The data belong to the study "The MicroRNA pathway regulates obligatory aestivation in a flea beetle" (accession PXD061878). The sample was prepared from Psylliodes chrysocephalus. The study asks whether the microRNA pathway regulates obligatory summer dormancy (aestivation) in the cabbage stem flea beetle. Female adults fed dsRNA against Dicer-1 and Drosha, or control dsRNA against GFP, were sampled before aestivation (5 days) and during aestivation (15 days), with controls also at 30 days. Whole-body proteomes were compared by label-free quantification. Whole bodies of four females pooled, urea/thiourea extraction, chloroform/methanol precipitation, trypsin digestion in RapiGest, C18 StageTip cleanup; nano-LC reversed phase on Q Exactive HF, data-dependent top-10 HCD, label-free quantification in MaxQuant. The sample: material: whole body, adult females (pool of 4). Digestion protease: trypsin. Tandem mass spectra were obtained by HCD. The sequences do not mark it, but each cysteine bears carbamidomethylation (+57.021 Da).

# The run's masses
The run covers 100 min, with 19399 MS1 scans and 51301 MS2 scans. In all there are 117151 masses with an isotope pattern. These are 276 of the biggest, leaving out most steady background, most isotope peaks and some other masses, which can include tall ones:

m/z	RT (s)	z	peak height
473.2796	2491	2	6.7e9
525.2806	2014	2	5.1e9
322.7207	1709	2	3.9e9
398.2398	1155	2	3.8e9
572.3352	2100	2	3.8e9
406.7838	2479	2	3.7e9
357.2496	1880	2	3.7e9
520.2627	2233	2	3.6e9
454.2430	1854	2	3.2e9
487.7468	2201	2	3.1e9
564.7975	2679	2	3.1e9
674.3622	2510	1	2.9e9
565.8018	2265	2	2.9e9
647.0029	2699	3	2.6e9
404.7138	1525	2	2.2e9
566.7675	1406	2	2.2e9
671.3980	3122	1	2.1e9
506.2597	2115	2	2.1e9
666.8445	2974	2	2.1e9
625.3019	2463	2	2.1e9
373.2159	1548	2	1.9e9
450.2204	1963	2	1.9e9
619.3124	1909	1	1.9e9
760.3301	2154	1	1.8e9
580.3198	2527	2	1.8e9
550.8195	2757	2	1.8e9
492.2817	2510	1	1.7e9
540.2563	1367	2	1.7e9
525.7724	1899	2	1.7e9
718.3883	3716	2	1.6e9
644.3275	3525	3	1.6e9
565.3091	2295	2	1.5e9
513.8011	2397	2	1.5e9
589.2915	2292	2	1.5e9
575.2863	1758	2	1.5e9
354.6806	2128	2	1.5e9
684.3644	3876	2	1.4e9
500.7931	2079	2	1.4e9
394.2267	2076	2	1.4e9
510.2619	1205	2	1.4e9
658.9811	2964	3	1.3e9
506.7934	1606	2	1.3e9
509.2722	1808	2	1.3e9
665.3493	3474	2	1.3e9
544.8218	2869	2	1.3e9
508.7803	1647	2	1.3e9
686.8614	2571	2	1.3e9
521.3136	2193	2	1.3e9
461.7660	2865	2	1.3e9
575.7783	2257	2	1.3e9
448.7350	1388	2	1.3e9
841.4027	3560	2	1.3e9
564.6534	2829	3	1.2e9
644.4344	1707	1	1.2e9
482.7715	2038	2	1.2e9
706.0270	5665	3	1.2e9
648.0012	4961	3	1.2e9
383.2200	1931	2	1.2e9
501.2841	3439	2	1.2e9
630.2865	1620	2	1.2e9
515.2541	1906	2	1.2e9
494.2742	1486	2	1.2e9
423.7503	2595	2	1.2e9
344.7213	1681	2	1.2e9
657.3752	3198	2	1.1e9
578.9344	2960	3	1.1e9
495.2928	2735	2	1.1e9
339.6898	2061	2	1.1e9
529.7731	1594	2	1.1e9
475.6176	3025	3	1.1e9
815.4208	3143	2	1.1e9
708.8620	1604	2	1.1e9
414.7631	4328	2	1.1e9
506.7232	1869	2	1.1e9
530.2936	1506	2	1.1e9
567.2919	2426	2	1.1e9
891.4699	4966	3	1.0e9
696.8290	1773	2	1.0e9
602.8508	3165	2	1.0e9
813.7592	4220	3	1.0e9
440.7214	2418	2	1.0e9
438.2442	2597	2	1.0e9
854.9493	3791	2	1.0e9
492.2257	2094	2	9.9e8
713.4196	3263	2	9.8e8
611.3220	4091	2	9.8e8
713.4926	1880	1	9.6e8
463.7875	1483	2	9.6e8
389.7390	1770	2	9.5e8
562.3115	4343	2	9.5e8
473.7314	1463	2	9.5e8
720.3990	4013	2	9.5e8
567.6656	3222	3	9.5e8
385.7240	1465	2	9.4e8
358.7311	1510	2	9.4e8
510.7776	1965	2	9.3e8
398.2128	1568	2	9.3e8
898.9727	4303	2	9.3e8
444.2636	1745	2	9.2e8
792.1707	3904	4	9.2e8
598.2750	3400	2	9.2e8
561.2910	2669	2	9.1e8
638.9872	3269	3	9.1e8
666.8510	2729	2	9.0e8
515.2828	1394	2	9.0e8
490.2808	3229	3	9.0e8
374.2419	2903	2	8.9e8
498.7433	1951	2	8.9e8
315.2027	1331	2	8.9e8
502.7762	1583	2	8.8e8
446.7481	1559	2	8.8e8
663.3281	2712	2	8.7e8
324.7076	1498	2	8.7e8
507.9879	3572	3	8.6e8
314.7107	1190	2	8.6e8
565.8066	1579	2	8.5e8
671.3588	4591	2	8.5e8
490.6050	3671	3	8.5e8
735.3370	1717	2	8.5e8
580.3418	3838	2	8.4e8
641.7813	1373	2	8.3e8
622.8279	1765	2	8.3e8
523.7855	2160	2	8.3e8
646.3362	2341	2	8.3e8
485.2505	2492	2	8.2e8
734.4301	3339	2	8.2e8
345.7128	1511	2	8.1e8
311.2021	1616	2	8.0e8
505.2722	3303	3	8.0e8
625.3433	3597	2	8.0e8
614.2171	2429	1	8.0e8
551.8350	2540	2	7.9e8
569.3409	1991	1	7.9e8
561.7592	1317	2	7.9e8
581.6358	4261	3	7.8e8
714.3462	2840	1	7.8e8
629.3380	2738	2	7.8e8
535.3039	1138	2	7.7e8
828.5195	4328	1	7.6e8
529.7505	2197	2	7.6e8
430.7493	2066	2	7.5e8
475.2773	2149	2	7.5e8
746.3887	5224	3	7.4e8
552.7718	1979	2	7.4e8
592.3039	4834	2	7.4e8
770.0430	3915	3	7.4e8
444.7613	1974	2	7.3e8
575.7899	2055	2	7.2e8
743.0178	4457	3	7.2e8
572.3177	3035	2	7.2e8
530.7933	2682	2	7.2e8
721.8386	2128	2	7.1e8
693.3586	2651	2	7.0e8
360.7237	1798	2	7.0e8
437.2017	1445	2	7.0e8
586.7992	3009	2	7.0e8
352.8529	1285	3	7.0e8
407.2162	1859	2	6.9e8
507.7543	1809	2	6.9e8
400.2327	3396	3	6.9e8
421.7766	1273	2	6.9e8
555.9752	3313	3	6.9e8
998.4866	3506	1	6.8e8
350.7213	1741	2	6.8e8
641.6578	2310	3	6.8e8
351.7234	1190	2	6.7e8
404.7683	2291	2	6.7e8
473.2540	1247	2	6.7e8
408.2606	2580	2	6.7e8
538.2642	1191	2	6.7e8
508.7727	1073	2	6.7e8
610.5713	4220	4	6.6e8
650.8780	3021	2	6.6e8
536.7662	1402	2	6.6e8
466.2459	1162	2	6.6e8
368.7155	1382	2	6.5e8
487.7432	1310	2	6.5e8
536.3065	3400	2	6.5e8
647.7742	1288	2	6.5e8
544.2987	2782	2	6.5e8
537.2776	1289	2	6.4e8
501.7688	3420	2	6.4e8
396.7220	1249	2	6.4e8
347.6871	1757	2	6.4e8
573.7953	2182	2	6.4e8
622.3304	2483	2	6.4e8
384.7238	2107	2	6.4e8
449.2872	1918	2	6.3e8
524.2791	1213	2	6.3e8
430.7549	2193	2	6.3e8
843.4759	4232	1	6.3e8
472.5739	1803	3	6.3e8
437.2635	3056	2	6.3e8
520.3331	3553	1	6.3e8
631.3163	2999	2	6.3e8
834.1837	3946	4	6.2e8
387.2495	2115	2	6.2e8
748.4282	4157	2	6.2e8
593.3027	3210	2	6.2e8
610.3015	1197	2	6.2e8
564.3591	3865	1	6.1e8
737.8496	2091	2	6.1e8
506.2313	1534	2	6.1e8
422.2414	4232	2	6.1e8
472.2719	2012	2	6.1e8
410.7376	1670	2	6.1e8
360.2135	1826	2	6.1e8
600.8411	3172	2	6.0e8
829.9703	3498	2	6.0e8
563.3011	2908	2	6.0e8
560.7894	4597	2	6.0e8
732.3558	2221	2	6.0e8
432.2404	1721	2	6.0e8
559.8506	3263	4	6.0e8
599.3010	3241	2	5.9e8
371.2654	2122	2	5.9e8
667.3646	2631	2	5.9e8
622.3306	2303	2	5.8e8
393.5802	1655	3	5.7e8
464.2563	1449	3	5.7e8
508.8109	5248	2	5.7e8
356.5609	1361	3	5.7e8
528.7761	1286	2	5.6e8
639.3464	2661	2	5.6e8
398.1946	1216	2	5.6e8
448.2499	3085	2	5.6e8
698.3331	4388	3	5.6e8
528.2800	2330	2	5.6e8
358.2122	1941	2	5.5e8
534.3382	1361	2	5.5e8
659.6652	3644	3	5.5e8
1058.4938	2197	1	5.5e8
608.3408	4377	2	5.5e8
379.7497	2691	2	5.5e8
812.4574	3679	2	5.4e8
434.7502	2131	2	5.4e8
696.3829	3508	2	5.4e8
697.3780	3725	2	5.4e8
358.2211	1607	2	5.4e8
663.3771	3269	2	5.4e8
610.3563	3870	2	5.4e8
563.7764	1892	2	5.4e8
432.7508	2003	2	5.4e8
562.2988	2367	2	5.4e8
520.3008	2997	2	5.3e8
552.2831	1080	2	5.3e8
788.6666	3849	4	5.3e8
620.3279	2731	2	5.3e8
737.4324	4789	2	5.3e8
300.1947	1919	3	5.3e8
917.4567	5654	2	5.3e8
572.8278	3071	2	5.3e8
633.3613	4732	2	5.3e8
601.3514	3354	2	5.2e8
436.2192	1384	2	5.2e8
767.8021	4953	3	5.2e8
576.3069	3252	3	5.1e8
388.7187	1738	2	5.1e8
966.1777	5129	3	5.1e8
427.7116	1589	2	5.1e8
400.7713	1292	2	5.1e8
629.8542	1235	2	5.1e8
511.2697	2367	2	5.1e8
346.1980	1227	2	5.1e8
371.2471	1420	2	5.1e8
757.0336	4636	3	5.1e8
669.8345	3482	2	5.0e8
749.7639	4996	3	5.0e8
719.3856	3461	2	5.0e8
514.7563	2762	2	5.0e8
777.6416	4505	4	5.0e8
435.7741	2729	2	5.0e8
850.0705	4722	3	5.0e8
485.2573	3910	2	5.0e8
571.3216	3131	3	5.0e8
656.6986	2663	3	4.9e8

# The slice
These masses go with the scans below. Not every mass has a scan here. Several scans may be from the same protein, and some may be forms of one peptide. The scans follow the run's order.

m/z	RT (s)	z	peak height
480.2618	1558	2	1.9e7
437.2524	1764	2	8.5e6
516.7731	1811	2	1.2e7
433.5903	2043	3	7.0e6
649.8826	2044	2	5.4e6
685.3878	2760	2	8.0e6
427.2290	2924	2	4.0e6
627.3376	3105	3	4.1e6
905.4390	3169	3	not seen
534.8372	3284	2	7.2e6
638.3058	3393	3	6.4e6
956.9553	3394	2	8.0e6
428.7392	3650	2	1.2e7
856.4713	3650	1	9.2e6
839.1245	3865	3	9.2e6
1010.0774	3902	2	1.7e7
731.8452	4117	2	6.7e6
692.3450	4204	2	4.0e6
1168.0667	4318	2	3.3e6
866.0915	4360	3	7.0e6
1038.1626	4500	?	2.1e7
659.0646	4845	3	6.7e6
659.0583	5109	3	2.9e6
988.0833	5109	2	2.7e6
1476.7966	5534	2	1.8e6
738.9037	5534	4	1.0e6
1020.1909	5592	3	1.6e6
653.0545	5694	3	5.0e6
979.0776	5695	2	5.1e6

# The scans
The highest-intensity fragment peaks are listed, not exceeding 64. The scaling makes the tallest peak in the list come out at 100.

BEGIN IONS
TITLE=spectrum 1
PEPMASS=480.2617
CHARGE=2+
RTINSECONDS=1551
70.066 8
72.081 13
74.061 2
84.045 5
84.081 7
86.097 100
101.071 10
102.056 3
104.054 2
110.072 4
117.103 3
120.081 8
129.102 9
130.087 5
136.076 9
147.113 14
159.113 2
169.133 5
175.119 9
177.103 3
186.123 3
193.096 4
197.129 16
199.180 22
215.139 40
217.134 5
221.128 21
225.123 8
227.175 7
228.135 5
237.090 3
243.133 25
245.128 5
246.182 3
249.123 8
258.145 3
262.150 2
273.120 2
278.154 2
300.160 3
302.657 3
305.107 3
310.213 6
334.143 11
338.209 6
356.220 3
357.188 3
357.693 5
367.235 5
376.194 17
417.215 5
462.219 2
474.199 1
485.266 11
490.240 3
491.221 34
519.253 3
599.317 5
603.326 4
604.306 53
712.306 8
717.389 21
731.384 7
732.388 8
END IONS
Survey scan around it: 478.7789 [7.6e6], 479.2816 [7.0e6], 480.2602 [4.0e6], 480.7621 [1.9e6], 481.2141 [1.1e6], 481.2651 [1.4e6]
Best match: ELILDNSR (confident, 99%)
Marked peaks: 175.12 = y1 | 262.15 = y2 | 376.19 = y3 | 491.22 = y4 | 604.31 = y5 | 302.66 = y5++ | 717.39 = y6 | 243.13 = b2 | 356.22 = b3 | 245.13 = y2-NH3 | 474.20 = y4-NH3 | 225.12 = b2-H2O | 338.21 = b3-H2O | 102.06 = a1 | 215.14 = a2 | 199.18 = int LI-CO | 227.18 = int LI | 84.05 = imm(E-H2O) | 86.10 = imm(L/I)

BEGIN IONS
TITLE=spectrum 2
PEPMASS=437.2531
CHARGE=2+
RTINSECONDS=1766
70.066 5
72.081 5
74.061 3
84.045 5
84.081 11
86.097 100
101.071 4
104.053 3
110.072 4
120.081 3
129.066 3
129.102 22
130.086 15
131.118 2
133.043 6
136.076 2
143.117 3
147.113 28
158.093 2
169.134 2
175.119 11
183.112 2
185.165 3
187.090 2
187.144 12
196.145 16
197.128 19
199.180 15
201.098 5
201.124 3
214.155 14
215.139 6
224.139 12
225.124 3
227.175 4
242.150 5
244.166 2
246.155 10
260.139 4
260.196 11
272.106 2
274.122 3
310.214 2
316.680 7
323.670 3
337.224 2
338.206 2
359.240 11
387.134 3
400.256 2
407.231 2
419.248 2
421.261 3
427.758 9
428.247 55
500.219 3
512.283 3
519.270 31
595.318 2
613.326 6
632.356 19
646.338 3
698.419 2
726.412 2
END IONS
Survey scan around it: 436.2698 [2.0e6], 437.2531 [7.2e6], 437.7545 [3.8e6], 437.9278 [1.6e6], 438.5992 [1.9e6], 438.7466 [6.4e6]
Best match: QLICLAR (fairly confident, 90%); or QLLCLAR (doubtful, 5%)
Marked peaks (top candidate): 175.12 = y1 | 246.16 = y2 | 359.24 = y3 | 519.27 = y4 | 260.14 = y4++ | 632.36 = y5 | 316.68 = y5++ | 242.15 = b2 | 158.09 = y1-NH3 | 224.14 = b2-H2O | 225.12 = b2-NH3 | 337.22 = b3-H2O | 338.21 = b3-NH3 | 101.07 = a1 | 214.16 = a2 | 428.25 = precursor-H2O++ | 199.18 = int LI-CO | 227.18 = int LI | 274.12 = int IC | 84.05 = imm(Q-NH3) | 86.10 = imm(L/I) | 133.04 = imm(C(cam))

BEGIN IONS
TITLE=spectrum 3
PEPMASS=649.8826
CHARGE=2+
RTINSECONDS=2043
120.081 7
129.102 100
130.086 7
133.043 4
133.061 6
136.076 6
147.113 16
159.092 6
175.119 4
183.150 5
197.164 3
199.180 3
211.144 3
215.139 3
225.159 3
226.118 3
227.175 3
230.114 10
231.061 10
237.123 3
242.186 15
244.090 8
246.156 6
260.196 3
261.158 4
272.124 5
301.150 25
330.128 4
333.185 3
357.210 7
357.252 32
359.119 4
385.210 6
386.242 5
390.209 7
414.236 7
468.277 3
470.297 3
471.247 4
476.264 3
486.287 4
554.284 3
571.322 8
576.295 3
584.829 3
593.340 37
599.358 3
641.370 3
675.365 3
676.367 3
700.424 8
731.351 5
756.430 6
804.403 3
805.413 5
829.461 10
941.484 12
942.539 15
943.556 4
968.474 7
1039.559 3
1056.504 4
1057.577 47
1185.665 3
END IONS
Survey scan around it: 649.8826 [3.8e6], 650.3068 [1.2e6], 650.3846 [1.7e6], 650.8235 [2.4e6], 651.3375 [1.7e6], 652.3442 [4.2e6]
Best match: IKDLETLEPLK (confident, 99%)
Marked peaks: 147.11 = y1 | 260.20 = y2 | 357.25 = y3 | 486.29 = y4 | 700.42 = y6 | 829.46 = y7 | 942.54 = y8 | 1057.58 = y9 | 1185.67 = y10 | 593.34 = y10++ | 242.19 = b2 | 357.21 = b3 | 470.30 = b4 | 1039.56 = b9 | 129.10 = y1-H2O | 130.09 = y1-NH3 | 468.28 = y4-H2O | 584.83 = y10-NH3++ | 225.16 = b2-NH3 | 641.37 = precursor-NH3++

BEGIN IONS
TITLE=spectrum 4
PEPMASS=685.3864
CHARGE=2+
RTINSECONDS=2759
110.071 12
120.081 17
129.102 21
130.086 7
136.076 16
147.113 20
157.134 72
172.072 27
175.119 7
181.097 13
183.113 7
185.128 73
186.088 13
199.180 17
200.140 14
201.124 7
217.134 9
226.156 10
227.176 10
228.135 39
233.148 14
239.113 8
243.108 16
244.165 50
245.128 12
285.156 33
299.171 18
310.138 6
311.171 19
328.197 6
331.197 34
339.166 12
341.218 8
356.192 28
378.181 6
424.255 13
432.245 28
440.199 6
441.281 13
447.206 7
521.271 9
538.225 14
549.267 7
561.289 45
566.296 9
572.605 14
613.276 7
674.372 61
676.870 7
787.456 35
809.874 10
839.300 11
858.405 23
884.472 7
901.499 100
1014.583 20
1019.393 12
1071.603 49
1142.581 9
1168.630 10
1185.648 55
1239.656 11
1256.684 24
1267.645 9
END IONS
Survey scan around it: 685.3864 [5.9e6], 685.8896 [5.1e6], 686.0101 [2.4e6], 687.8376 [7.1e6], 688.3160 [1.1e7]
Best match: IANGLNLLETSPK (confident, 99%)
Marked peaks: 147.11 = y1 | 244.17 = y2 | 331.20 = y3 | 432.25 = y4 | 561.29 = y5 | 674.37 = y6 | 787.46 = y7 | 901.50 = y8 | 1014.58 = y9 | 1071.60 = y10 | 1185.65 = y11 | 1256.68 = y12 | 185.13 = b2 | 299.17 = b3 | 356.19 = b4 | 129.10 = y1-H2O | 130.09 = y1-NH3 | 226.16 = y2-H2O | 884.47 = y8-NH3 | 1168.63 = y11-NH3 | 1239.66 = y12-NH3 | 339.17 = b4-NH3 | 566.30 = b6-NH3 | 157.13 = a2 | 328.20 = a4 | 676.87 = precursor-NH3++ | 172.07 = int NG | 186.09 = int AN | 199.18 = int LL-CO | 200.14 = int LN-CO | 227.18 = int LL | 228.14 = int LN | 243.11 = int ANG | 285.16 = int NGL | 341.22 = int LNL

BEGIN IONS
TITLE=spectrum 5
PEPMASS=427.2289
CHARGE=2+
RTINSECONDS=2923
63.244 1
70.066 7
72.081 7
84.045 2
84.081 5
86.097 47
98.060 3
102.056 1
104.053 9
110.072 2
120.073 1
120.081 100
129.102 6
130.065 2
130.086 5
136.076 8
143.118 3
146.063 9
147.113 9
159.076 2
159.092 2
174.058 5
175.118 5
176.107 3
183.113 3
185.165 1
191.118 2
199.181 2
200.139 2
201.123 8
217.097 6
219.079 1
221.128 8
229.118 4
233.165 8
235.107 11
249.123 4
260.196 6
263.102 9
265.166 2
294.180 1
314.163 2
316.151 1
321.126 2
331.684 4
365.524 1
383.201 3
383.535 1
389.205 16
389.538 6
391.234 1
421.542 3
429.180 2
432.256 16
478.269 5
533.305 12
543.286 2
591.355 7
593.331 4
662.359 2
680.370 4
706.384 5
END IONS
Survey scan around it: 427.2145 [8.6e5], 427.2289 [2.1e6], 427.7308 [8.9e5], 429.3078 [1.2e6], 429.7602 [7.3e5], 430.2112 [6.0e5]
Best match: FDLSMIK (confident, 99%)
Marked peaks: 147.11 = y1 | 260.20 = y2 | 391.23 = y3 | 478.27 = y4 | 591.36 = y5 | 706.38 = y6 | 263.10 = b2 | 129.10 = y1-H2O | 130.09 = y1-NH3 | 235.11 = a2 | 183.11 = int LS-H2O | 201.12 = int LS | 219.08 = int SM | 229.12 = int DL | 316.15 = int DLS | 84.08 = imm(K-NH3) | 86.10 = imm(L/I) | 104.05 = imm(M) | 120.08 = imm(F)

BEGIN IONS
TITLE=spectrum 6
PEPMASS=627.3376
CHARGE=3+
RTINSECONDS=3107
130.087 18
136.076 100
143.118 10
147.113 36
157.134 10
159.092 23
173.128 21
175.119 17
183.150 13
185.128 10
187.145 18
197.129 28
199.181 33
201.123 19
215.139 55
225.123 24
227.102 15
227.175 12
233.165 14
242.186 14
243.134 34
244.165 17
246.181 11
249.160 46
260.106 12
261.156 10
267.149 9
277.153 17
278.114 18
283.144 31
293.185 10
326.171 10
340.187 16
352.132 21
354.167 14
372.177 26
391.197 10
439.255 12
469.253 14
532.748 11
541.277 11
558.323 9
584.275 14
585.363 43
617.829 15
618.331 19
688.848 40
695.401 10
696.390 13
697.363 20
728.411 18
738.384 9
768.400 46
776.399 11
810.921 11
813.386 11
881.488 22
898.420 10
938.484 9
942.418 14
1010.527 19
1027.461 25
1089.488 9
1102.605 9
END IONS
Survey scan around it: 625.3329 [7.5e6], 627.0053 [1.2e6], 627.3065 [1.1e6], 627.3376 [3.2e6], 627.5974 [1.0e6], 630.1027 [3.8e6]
Best match: VCTELALINHPAWNLK as its M+1 isotope (tentative, 45%); or other (tentative, 55%)
Marked peaks: 147.11 = y1 | 728.41 = y6 | 695.40 = y12++ | 260.11 = b2 | 130.09 = y1-NH3 | 242.19 = y2-H2O | 159.09 = imm(W)

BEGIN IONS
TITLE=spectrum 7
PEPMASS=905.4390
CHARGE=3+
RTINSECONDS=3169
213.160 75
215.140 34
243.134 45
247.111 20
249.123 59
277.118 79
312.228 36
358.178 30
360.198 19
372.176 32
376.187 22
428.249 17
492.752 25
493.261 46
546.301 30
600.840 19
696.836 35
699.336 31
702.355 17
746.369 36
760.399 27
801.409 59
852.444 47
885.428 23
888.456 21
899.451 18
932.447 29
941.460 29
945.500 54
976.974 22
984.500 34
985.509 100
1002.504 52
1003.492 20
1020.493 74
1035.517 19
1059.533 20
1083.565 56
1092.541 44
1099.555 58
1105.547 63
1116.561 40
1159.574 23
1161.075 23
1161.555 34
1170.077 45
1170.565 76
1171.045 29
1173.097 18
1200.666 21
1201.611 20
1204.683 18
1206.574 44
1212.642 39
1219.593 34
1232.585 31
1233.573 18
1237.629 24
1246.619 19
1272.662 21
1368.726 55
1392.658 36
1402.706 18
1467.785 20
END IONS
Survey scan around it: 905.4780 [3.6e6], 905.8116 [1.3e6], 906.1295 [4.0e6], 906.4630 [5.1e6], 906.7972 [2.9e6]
Best match: EFVEGLSAGLNHEVTEGGDNLSVGQR (confident, 99%)
Marked peaks: 360.20 = y3 | 546.30 = y5 | 888.46 = y8 | 1002.50 = y10 | 1232.59 = y12 | 941.46 = y18++ | 976.97 = y19++ | 1020.49 = y20++ | 1105.55 = y22++ | 1170.08 = y23++ | 1219.59 = y24++ | 277.12 = b2 | 376.19 = b3 | 885.43 = b17++ | 1206.57 = b24++ | 984.50 = y10-H2O | 492.75 = y10-H2O++ | 932.45 = y18-H2O++ | 1161.08 = y23-H2O++ | 1161.56 = y23-NH3++ | 358.18 = b3-H2O | 985.51 = b10-H2O | 1099.56 = b11-H2O | 249.12 = a2 | 899.45 = precursor-H2O+++
Apparently also in the isolation window: LEELNNNPNVHGIIVQMPLQSDNK, 3+, precursor 906.13. Ions: 243.13 = b2 | 372.18 = b3 | 801.41 = y7 | 1159.57 = y10 | 1272.66 = y11

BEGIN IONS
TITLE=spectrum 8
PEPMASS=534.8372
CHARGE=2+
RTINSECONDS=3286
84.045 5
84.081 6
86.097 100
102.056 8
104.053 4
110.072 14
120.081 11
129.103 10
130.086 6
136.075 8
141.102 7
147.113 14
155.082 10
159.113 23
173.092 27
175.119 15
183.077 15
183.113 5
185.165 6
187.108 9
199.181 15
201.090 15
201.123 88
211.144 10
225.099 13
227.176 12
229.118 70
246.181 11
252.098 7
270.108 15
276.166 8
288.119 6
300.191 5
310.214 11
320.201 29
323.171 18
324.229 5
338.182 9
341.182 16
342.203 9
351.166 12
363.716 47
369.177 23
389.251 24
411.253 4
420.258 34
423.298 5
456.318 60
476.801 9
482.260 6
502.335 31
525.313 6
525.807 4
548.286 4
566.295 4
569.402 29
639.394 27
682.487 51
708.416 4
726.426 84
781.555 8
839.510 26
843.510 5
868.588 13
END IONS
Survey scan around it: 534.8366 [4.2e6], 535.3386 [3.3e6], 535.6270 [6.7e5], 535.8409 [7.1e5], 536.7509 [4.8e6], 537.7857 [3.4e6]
Best match: EASVLLPLVK (confident, 99%)
Marked peaks: 147.11 = y1 | 246.18 = y2 | 456.32 = y4 | 569.40 = y5 | 682.49 = y6 | 781.56 = y7 | 868.59 = y8 | 201.09 = b2 | 288.12 = b3 | 129.10 = y1-H2O | 130.09 = y1-NH3 | 183.08 = b2-H2O | 270.11 = b3-H2O | 369.18 = b4-H2O | 482.26 = b5-H2O | 102.06 = a1 | 173.09 = a2 | 300.19 = int SVL | 310.21 = int PLV | 324.23 = int LLP | 423.30 = int VLLP | 84.05 = imm(E-H2O) | 84.08 = imm(K-NH3) | 86.10 = imm(L/I)

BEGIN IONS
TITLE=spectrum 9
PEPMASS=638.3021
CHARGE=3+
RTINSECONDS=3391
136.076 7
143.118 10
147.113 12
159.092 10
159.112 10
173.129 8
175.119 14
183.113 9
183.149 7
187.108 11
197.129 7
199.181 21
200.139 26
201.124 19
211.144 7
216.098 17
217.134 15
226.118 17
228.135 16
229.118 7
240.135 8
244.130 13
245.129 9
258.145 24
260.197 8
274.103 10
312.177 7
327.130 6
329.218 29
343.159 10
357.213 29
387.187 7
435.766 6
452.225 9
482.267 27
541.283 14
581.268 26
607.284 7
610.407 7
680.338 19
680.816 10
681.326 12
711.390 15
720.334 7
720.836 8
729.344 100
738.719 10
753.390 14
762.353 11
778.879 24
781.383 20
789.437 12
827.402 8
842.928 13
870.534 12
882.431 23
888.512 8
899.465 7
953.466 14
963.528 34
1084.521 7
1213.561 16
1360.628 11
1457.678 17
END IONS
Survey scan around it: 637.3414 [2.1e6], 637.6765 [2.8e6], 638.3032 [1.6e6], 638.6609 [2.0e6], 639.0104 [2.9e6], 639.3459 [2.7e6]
Best match: NLDLFNNEATTVENYR (fairly confident, 90%)
Marked peaks: 175.12 = y1 | 452.23 = y3 | 581.27 = y4 | 680.34 = y5 | 781.38 = y6 | 882.43 = y7 | 953.47 = y8 | 1457.68 = y12 | 729.34 = y12++ | 228.14 = b2 | 343.16 = b3 | 720.33 = y12-H2O++ | 200.14 = a2 | 136.08 = imm(Y) | 720.84 = y12-H2O++ isotope

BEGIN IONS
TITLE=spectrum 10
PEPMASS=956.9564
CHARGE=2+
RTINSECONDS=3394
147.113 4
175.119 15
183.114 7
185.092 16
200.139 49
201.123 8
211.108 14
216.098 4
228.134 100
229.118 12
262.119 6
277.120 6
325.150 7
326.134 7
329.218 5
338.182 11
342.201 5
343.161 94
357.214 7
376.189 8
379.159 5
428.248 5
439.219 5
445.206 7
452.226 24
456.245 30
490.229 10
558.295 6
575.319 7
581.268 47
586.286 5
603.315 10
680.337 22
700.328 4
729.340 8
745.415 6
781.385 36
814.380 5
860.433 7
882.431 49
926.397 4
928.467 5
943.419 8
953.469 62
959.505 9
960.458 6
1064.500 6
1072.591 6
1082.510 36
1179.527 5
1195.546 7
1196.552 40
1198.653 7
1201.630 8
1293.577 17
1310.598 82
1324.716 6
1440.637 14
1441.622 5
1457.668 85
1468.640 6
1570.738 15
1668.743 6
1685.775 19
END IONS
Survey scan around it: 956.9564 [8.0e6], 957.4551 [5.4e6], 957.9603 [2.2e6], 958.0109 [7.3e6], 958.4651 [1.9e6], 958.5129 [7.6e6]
Same neutral mass as scan 9, at another charge and at about the same time. The peaks in common include scan 9's y3, y4, y5, y6, y7, y8, y12 and y12++.
Best match: NLDLFNNEATTVENYR (confident, 99%)
Marked peaks: 175.12 = y1 | 338.18 = y2 | 452.23 = y3 | 581.27 = y4 | 680.34 = y5 | 781.39 = y6 | 882.43 = y7 | 953.47 = y8 | 1082.51 = y9 | 1196.55 = y10 | 1310.60 = y11 | 1457.67 = y12 | 729.34 = y12++ | 1570.74 = y13 | 1685.78 = y14 | 228.13 = b2 | 343.16 = b3 | 456.25 = b4 | 603.32 = b5 | 1064.50 = y9-H2O | 1179.53 = y10-NH3 | 1293.58 = y11-NH3 | 1440.64 = y12-NH3 | 1668.74 = y14-NH3 | 211.11 = b2-NH3 | 325.15 = b3-H2O | 326.13 = b3-NH3 | 439.22 = b4-NH3 | 586.29 = b5-NH3 | 700.33 = b6-NH3 | 814.38 = b7-NH3 | 943.42 = b8-NH3 | 200.14 = a2 | 428.25 = a4 | 575.32 = a5 | 183.11 = int TV-H2O | 201.12 = int TV | 229.12 = int LD | 262.12 = int FN | 342.20 = int LDL | 376.19 = int DLF | 490.23 = int DLFN

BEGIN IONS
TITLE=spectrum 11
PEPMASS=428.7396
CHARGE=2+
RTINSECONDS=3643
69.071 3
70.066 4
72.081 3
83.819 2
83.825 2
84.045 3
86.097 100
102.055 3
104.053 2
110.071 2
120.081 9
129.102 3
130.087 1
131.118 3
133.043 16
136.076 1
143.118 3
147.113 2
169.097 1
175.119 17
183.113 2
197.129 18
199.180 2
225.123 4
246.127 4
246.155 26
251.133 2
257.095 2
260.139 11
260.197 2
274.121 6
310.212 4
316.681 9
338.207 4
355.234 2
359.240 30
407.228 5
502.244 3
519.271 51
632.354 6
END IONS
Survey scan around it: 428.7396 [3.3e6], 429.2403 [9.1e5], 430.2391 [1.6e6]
Compared with scan 2, this peptide measures about 17.03 Da lighter. Recurring here: scan 2's y1, y2, y3, y4, y4++, y5 and y5++. Moved by the same mass: scan 2's b2 to 225.12.
Best match: (-17.03)-QLICLAR (fairly confident, 90%); or (-17.03)-QLLCLAR (doubtful, 5%)
Marked peaks (top candidate): 175.12 = y1 | 246.16 = y2 | 359.24 = y3 | 519.27 = y4 | 260.14 = y4++ | 632.35 = y5 | 316.68 = y5++ | 225.12 = b2 | 338.21 = b3 | 502.24 = y4-NH3 | 84.05 = a1 | 197.13 = a2 | 310.21 = a3 | 246.13 = int IC-CO | 274.12 = int IC | 86.10 = imm(L/I) | 133.04 = imm(C(cam))

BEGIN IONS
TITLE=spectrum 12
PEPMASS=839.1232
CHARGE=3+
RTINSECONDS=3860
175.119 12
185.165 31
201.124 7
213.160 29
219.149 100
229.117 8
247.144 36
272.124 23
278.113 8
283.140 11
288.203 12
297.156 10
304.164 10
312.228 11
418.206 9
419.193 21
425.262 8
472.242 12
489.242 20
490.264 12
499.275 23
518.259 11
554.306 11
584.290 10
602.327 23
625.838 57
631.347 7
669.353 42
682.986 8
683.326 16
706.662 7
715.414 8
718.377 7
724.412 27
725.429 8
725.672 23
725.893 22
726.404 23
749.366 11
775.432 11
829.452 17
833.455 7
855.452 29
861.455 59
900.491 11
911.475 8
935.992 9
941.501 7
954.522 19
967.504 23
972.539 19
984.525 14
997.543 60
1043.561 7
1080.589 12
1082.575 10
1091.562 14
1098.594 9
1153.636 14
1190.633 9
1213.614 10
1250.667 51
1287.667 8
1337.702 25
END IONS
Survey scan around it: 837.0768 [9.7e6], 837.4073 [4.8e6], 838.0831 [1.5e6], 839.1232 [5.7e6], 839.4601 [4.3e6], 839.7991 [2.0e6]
Best match: VIVLDKGEVAEFDTPANLLANER as its M+2 isotope (fairly confident, 90%)
Marked peaks: 175.12 = y1 | 304.16 = y2 | 418.21 = y3 | 489.24 = y4 | 602.33 = y5 | 715.41 = y6 | 829.45 = y7 | 900.49 = y8 | 997.54 = y9 | 499.28 = y9++ | 1098.59 = y10 | 1213.61 = y11 | 213.16 = b2 | 312.23 = b3 | 1153.64 = b11 | 490.26 = y9-H2O++ | 1080.59 = y10-H2O | 185.17 = a2 | 283.14 = int PAN

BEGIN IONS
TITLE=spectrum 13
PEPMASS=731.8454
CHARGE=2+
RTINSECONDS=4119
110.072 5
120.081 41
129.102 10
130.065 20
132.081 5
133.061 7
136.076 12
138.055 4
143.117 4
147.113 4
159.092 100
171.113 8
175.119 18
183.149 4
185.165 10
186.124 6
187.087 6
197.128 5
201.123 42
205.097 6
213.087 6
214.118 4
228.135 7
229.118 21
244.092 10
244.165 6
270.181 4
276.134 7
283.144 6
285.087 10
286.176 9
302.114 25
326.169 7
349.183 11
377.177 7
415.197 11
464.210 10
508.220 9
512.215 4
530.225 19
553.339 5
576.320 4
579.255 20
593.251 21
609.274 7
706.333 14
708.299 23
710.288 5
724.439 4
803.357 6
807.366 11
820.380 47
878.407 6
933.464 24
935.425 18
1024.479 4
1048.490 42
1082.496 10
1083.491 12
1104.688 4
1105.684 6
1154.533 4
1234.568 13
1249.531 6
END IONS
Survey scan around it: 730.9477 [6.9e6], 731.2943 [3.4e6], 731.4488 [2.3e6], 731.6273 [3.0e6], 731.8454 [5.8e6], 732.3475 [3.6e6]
Best match: DLWDINIEDSSR (confident, 99%)
Marked peaks: 175.12 = y1 | 349.18 = y3 | 464.21 = y4 | 593.25 = y5 | 706.33 = y6 | 820.38 = y7 | 933.46 = y8 | 1048.49 = y9 | 1234.57 = y10 | 229.12 = b2 | 415.20 = b3 | 530.23 = b4 | 803.36 = y7-NH3 | 609.27 = y10-NH3++ | 512.22 = b4-H2O | 201.12 = a2 | 228.14 = int IN | 302.11 = int WD | 159.09 = imm(W)

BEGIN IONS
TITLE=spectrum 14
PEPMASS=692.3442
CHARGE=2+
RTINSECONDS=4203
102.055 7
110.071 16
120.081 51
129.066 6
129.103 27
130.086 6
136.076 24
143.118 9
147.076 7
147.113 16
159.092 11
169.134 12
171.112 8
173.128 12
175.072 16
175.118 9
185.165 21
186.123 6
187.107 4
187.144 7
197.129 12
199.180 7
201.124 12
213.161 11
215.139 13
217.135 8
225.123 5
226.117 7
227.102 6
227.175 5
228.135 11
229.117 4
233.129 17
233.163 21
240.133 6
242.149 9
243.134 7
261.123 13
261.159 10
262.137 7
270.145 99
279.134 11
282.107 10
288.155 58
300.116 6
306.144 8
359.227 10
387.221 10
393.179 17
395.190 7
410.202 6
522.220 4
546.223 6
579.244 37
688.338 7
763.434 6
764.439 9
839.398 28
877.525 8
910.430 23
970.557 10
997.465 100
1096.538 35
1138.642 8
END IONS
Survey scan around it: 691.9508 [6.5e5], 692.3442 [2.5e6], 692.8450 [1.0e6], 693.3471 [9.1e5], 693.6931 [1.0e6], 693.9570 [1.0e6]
Best match: SSLVSAFLGEMDK (confident, 99%)
Marked peaks: 147.11 = y1 | 262.14 = y2 | 393.18 = y3 | 522.22 = y4 | 579.24 = y5 | 839.40 = y7 | 910.43 = y8 | 997.47 = y9 | 1096.54 = y10 | 175.07 = b2 | 288.16 = b3 | 387.22 = b4 | 129.10 = y1-H2O | 130.09 = y1-NH3 | 270.15 = b3-H2O | 147.08 = a2 | 359.23 = a4 | 143.12 = int LG-CO | 171.11 = int LG | 173.13 = int SL-CO | 185.17 = int LV-CO | 187.11 = int VS | 201.12 = int SL | 213.16 = int LV | 233.16 = int FL-CO | 261.16 = int FL | 306.14 = int SAF | 102.06 = imm(E) | 120.08 = imm(F)

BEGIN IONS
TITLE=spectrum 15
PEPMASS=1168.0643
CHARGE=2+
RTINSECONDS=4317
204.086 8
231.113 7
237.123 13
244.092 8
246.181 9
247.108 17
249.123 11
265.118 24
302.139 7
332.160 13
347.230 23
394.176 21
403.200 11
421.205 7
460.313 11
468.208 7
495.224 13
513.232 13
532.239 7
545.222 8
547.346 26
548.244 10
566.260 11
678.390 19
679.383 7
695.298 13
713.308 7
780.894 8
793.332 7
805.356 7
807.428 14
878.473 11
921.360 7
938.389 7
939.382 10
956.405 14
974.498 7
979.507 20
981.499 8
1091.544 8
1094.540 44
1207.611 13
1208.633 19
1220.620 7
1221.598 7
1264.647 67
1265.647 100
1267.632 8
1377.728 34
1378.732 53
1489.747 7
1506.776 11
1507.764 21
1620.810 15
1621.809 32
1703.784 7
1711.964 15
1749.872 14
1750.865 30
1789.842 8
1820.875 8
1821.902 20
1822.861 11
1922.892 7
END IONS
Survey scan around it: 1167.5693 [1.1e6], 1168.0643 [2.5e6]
Best match: no confident match
Seems to contain ions of: YTFTAENELGIDTAEMSLTVK, 2+, precursor 1167.06. Ions: 246.18 = y2 | 265.12 = b2 | 347.23 = y3 | 460.31 = y4 | 513.23 = b4 | 547.35 = y5 | 678.39 = y6 | 807.43 = y7 | 956.41 = b8 | 979.51 = y9 | 1094.54 = y10 | 1264.65 = y12 | 1377.73 = y13 | 1506.78 = y14 | 1620.81 = y15

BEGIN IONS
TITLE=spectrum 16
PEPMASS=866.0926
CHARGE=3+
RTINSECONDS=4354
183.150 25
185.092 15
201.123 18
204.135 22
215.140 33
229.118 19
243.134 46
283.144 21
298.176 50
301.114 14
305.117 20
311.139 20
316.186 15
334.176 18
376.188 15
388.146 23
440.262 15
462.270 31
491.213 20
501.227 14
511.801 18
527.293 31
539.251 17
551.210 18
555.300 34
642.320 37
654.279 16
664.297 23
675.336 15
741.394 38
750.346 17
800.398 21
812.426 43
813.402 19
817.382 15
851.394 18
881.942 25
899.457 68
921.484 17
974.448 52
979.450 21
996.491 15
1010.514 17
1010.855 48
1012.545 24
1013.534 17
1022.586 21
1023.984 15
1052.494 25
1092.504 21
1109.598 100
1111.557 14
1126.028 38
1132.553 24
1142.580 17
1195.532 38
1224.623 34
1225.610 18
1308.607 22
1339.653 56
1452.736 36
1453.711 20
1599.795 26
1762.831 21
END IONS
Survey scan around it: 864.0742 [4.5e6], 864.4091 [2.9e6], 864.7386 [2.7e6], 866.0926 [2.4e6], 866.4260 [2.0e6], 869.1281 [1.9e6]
Best match: AVYSNADIYFLDDPLSAVDSHVGK (confident, 99%)
Marked peaks: 204.14 = y2 | 440.26 = y4 | 527.29 = y5 | 642.32 = y6 | 741.39 = y7 | 812.43 = y8 | 899.46 = y9 | 1012.55 = y10 | 1109.60 = y11 | 555.30 = y11++ | 1224.62 = y12 | 1339.65 = y13 | 1452.74 = y14 | 1599.80 = y15 | 800.40 = y15++ | 881.94 = y16++ | 334.18 = b3 | 817.38 = b8-NH3 | 979.45 = b9-H2O | 201.12 = int LS | 229.12 = int DI | 283.14 = int YF-CO | 298.18 = int PLS | 301.11 = int NAD | 311.14 = int YF | 376.19 = int FLD | 388.15 = int SNAD | 491.21 = int FLDD | 539.25 = int DIYF

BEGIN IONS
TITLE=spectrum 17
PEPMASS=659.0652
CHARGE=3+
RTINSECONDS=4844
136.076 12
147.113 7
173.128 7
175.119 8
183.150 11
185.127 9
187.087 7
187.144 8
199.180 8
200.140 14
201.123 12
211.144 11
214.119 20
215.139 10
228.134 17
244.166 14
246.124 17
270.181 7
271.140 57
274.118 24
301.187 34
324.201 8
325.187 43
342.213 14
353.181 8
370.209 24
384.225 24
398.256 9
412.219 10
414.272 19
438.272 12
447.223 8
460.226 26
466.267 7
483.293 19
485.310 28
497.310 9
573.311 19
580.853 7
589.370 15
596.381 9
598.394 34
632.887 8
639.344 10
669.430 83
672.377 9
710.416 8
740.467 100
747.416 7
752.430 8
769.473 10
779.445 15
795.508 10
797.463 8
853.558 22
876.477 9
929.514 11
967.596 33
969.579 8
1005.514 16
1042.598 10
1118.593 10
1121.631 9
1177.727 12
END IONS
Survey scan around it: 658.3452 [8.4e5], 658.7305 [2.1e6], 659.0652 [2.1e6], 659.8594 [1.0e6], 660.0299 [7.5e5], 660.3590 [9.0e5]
Best match: VNGVIINSPLNLAAIALGPK as its M+1 isotope (confident, 99%)
Marked peaks: 147.11 = y1 | 244.17 = y2 | 301.19 = y3 | 414.27 = y4 | 485.31 = y5 | 598.39 = y6 | 669.43 = y7 | 740.47 = y8 | 853.56 = y9 | 967.60 = y10 | 1177.73 = y12 | 589.37 = y12++ | 632.89 = y13++ | 214.12 = b2 | 271.14 = b3 | 370.21 = b4 | 483.29 = b5 | 596.38 = b6 | 710.42 = b7 | 1121.63 = b11 | 580.85 = y12-NH3++ | 353.18 = b4-NH3 | 466.27 = b5-NH3 | 779.45 = b8-H2O | 342.21 = a4 | 183.15 = int PL-CO | 185.13 = int LA | 200.14 = int IN-CO | 211.14 = int PL | 228.13 = int IN | 270.18 = int GVI | 325.19 = int PLN | 384.23 = int NGVI | 412.22 = int INSP | 438.27 = int PLNL

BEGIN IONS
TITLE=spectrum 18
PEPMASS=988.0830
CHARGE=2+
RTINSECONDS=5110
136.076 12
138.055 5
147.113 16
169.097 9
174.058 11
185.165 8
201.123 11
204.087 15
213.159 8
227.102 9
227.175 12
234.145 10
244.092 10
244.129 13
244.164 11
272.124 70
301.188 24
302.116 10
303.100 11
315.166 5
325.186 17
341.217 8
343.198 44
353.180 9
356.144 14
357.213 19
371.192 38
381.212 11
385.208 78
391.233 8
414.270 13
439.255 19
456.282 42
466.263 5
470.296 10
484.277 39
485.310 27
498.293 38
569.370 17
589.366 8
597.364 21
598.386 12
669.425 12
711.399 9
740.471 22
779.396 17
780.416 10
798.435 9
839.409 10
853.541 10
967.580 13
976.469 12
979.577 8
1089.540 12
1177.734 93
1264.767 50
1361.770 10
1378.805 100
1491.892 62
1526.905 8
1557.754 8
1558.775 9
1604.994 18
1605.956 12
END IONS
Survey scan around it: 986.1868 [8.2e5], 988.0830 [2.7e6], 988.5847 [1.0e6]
Best match: VN(+0.98)GVIINSPLNLAAIALGPK (confident, 98%)
Marked peaks: 147.11 = y1 | 244.16 = y2 | 301.19 = y3 | 414.27 = y4 | 485.31 = y5 | 598.39 = y6 | 669.43 = y7 | 740.47 = y8 | 853.54 = y9 | 967.58 = y10 | 1177.73 = y12 | 589.37 = y12++ | 1264.77 = y13 | 1378.81 = y14 | 1491.89 = y15 | 1604.99 = y16 | 272.12 = b3 | 371.19 = b4 | 484.28 = b5 | 597.36 = b6 | 711.40 = b7 | 798.44 = b8 | 1361.77 = y14-NH3 | 353.18 = b4-H2O | 466.26 = b5-H2O | 780.42 = b8-H2O | 244.13 = a3 | 343.20 = a4 | 456.28 = a5 | 979.58 = precursor-NH3++ | 185.17 = int VI-CO | 213.16 = int VI | 227.18 = int II | 315.17 = int INS | 325.19 = int PLN | 341.22 = int IIN | 385.21 = int N(+0.98)GVI

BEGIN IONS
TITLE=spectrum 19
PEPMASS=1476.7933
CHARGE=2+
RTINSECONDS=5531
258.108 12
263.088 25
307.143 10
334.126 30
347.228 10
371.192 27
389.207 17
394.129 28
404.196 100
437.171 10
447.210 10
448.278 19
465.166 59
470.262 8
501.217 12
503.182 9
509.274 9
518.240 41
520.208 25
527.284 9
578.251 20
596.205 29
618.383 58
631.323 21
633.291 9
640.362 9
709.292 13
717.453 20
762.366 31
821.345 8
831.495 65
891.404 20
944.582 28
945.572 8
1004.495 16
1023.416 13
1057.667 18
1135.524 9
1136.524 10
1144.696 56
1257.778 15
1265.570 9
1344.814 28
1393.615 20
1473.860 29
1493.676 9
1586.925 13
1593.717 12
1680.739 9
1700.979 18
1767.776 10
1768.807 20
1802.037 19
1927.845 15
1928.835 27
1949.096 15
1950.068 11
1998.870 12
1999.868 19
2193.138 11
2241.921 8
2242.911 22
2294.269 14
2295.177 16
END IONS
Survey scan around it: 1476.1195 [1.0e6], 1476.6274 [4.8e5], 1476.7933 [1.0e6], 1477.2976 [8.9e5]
Best match: STSIVGLTDEFTNLESLSLINVGLTSLK as its M+1 isotope (confident, 99%)
Marked peaks: 347.23 = y3 | 448.28 = y4 | 618.38 = y6 | 717.45 = y7 | 831.50 = y8 | 944.58 = y9 | 1057.67 = y10 | 1144.70 = y11 | 1257.78 = y12 | 1344.81 = y13 | 1473.86 = y14 | 1586.93 = y15 | 1700.98 = y16 | 1802.04 = y17 | 1949.10 = y18 | 389.21 = b4 | 258.11 = b3-H2O | 371.19 = b4-H2O | 470.26 = b5-H2O | 527.28 = b6-H2O | 640.36 = b7-H2O

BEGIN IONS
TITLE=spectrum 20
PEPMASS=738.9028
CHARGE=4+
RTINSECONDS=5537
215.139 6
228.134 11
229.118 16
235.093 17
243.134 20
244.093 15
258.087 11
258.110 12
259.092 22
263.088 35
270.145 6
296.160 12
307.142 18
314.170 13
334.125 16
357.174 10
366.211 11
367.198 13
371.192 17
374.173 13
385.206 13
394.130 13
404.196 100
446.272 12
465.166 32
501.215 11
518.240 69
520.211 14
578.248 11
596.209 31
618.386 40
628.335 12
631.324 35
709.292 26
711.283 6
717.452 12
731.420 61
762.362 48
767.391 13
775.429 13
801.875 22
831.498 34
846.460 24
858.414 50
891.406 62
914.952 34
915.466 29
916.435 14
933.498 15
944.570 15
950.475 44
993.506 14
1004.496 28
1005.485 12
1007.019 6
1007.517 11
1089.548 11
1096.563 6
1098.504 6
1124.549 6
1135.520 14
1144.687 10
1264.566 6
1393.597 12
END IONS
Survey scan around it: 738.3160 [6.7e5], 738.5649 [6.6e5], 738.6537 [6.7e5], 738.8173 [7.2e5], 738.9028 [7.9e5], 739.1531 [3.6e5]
Best match: STSIVGLTDEFTNLESLSLINVGLTSLK as its M+1 isotope (tentative, 60%); or other (tentative, 40%)
Marked peaks: 618.39 = y6 | 717.45 = y7 | 831.50 = y8 | 944.57 = y9 | 1144.69 = y11 | 258.11 = b3-H2O | 371.19 = b4-H2O

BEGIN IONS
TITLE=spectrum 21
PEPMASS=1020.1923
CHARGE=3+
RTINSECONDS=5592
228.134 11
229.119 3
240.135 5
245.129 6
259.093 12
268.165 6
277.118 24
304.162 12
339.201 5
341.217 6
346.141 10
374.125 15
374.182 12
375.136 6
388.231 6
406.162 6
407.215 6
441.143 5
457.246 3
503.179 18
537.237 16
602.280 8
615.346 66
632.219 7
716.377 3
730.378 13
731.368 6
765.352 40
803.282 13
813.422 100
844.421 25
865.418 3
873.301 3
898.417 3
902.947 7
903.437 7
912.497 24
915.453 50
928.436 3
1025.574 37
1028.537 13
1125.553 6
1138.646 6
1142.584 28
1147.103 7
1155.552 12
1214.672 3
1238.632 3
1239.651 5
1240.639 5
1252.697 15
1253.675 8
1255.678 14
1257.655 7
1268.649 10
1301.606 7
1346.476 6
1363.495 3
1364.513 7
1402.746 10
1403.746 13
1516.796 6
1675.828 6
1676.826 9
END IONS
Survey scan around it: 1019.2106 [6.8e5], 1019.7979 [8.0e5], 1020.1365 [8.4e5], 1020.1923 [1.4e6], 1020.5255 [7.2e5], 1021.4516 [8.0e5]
Best match: VEPFEYPPDQVLDYINILVPNVDNVR as its M+1 isotope (fairly confident, 90%)
Marked peaks: 388.23 = y3 | 716.38 = y6 | 813.42 = y7 | 407.22 = y7++ | 912.50 = y8 | 1025.57 = y9 | 1138.65 = y10 | 1252.70 = y11 | 1147.10 = y20++ | 229.12 = b2 | 602.28 = b5 | 765.35 = b6 | 1301.61 = b11 | 341.22 = int QVL | 537.24 = int PFEY

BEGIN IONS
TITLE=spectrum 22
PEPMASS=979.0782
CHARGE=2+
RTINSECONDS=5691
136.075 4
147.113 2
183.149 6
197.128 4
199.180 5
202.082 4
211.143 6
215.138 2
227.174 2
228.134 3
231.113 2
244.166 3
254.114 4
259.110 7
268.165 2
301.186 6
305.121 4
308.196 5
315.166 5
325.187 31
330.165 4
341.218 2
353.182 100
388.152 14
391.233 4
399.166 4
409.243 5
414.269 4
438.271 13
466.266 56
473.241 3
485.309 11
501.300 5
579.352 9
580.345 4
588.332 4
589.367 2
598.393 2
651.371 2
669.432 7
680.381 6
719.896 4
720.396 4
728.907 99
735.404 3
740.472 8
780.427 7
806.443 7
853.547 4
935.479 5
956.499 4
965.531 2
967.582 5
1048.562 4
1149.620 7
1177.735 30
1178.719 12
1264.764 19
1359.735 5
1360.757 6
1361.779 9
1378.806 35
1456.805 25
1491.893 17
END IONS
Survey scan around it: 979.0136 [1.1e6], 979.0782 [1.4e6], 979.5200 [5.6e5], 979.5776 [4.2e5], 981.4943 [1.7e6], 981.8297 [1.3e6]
Relative to scan 18, this peptide measures about 18.01 Da lighter. Recurring here: that scan's y7, y8, y9, y12, y12++, y13, y14 and y15. Shifted by that mass: that scan's b3 to 254.11, b4 to 353.18, b5 to 466.27, b6 to 579.35, b8 to 780.43.
Best match: VN(-17.03)GVIINSPLNLAAIALGPK (leaning, 70%); or other (doubtful, 30%)
Marked peaks: 147.11 = y1 | 244.17 = y2 | 301.19 = y3 | 414.27 = y4 | 485.31 = y5 | 598.39 = y6 | 669.43 = y7 | 740.47 = y8 | 853.55 = y9 | 1177.74 = y12 | 589.37 = y12++ | 1264.76 = y13 | 1378.81 = y14 | 1491.89 = y15 | 254.11 = b3 | 353.18 = b4 | 466.27 = b5 | 579.35 = b6 | 780.43 = b8 | 1361.78 = y14-NH3 | 325.19 = a4 | 438.27 = a5 | 183.15 = int PL-CO | 199.18 = int II-CO | 202.08 = int NS | 211.14 = int PL | 227.17 = int II | 228.13 = int IN | 268.17 = int LGP | 315.17 = int INS | 341.22 = int IIN | 580.35 = int PLNLAA

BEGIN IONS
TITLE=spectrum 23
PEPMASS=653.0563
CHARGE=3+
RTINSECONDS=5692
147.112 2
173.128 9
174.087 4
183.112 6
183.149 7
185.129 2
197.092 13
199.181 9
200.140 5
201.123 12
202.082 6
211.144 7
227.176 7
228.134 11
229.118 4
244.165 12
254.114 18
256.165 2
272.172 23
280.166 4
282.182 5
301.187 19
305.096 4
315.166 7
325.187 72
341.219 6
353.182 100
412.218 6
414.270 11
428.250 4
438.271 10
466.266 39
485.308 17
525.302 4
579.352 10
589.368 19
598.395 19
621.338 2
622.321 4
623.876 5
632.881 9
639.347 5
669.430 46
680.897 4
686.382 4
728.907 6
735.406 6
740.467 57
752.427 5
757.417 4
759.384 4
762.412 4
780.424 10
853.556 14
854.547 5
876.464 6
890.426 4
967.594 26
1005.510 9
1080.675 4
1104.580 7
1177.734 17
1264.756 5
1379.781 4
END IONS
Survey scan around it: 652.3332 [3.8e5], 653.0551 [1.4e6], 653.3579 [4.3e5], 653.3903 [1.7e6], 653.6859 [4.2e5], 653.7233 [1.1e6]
Relative to scan 18, the neutral mass is about 18.00 Da lighter. Shared peaks include scan 18's y6, y7, y8, y9, y10, y12, y12++ and y13. Moved by the same mass: scan 18's b3 to 254.11, b4 to 353.18, b5 to 466.27, b6 to 579.35, b8 to 780.42.
Best match: VN(-17.03)GVIINSPLNLAAIALGPK (leaning, 75%); or other (doubtful, 25%)
Marked peaks: 147.11 = y1 | 244.17 = y2 | 301.19 = y3 | 414.27 = y4 | 485.31 = y5 | 598.40 = y6 | 669.43 = y7 | 740.47 = y8 | 853.56 = y9 | 967.59 = y10 | 1080.68 = y11 | 1177.73 = y12 | 589.37 = y12++ | 1264.76 = y13 | 632.88 = y13++ | 197.09 = b2 | 254.11 = b3 | 353.18 = b4 | 466.27 = b5 | 579.35 = b6 | 780.42 = b8 | 623.88 = y13-H2O++ | 680.90 = y14-H2O++ | 762.41 = b8-H2O | 325.19 = a4 | 438.27 = a5 | 752.43 = a8 | 174.09 = int NS-CO | 183.15 = int PL-CO | 185.13 = int LA | 199.18 = int II-CO | 200.14 = int IN-CO | 202.08 = int NS | 211.14 = int PL | 227.18 = int II | 228.13 = int IN | 256.17 = int LAA | 315.17 = int INS | 341.22 = int IIN | 412.22 = int INSP | 428.25 = int IINS

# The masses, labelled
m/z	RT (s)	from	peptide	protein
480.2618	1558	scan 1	ELILDNSR	Acidic leucine-rich nuclear phosphoprotein 32 family member A (A0A9P0CW94)
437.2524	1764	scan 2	QLICLAR	ABC-type glutathione-S-conjugate transporter (A0A9P0G7P5)
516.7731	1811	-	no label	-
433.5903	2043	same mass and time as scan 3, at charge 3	IKDLETLEPLK	Acidic leucine-rich nuclear phosphoprotein 32 family member A (A0A9P0CW94)
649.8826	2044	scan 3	IKDLETLEPLK	Acidic leucine-rich nuclear phosphoprotein 32 family member A (A0A9P0CW94)
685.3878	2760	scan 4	IANGLNLLETSPK	Acidic leucine-rich nuclear phosphoprotein 32 family member A (A0A9P0CW94)
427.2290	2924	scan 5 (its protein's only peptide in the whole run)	FDLSMIK	AAA+ ATPase domain-containing protein (A0A9P0D1X8) (rests on one peptide)
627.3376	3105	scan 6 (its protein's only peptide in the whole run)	VCTELALINHPAWNLK as its M+1 isotope (only a guess)	AAA+ ATPase domain-containing protein (A0A9P0D1X8), if the peptide is right (rests on one peptide)
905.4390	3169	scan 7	EFVEGLSAGLNHEVTEGGDNLSVGQR	ABC-type glutathione-S-conjugate transporter (A0A9P0G7P5)
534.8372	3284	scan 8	EASVLLPLVK	ABC-type glutathione-S-conjugate transporter (A0A9P0G7P5)
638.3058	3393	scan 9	NLDLFNNEATTVENYR	Acidic leucine-rich nuclear phosphoprotein 32 family member A (A0A9P0CW94)
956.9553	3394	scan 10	NLDLFNNEATTVENYR	Acidic leucine-rich nuclear phosphoprotein 32 family member A (A0A9P0CW94)
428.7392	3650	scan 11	(-17.03)-QLICLAR	ABC-type glutathione-S-conjugate transporter (A0A9P0G7P5)
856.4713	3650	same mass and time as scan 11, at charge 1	(-17.03)-QLICLAR	ABC-type glutathione-S-conjugate transporter (A0A9P0G7P5)
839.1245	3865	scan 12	VIVLDKGEVAEFDTPANLLANER as its M+2 isotope	ABC-type glutathione-S-conjugate transporter (A0A9P0G7P5)
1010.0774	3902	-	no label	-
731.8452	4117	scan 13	DLWDINIEDSSR	ABC-type glutathione-S-conjugate transporter (A0A9P0G7P5)
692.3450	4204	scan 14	SSLVSAFLGEMDK	ABC-type glutathione-S-conjugate transporter (A0A9P0G7P5)
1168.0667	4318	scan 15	no label	-
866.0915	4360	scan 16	AVYSNADIYFLDDPLSAVDSHVGK	ABC-type glutathione-S-conjugate transporter (A0A9P0G7P5)
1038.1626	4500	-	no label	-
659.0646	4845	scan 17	VNGVIINSPLNLAAIALGPK as its M+1 isotope	Uncharacterized protein (A0A9P0CKU1)
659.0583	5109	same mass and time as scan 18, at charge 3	VN(+0.98)GVIINSPLNLAAIALGPK	Uncharacterized protein (A0A9P0CKU1)
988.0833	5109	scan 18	VN(+0.98)GVIINSPLNLAAIALGPK	Uncharacterized protein (A0A9P0CKU1)
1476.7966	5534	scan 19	STSIVGLTDEFTNLESLSLINVGLTSLK as its M+1 isotope	Acidic leucine-rich nuclear phosphoprotein 32 family member A (A0A9P0CW94)
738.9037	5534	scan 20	STSIVGLTDEFTNLESLSLINVGLTSLK as its M+1 isotope (uncertain)	Acidic leucine-rich nuclear phosphoprotein 32 family member A (A0A9P0CW94), if the peptide is right
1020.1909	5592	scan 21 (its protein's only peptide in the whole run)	VEPFEYPPDQVLDYINILVPNVDNVR as its M+1 isotope	AAA+ ATPase domain-containing protein (A0A9P0D1X8) (rests on one peptide)
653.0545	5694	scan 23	VN(-17.03)GVIINSPLNLAAIALGPK (uncertain)	Uncharacterized protein (A0A9P0CKU1), if the peptide is right
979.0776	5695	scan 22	VN(-17.03)GVIINSPLNLAAIALGPK (uncertain)	Uncharacterized protein (A0A9P0CKU1), if the peptide is right

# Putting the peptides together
- Scans 1, 3, 4, 9, 10 and 19: 5 peptides of Acidic leucine-rich nuclear phosphoprotein 32 family member A (PSYICH_LOCUS9993, A0A9P0CW94). These scans cover residues 19-54, 72-84, 95-105 and 112-127 of its 246 residues. Scan 20 may belong here too.
- Scans 2, 7, 8, 11, 12, 13, 14 and 16: 7 peptides of ABC-type glutathione-S-conjugate transporter (PSYICH_LOCUS5655, A0A9P0G7P5). These scans cover residues 284-295, 342-351, 710-722, 806-829, 1600-1632 and 1687-1709 of its 1722 residues.
- Scans 5 and 21: 2 peptides of AAA+ ATPase domain-containing protein (PSYICH_LOCUS13829, A0A9P0D1X8). These scans cover residues 2516-2541 and 3818-3824 of its 4595 residues. Scan 6 may belong here too.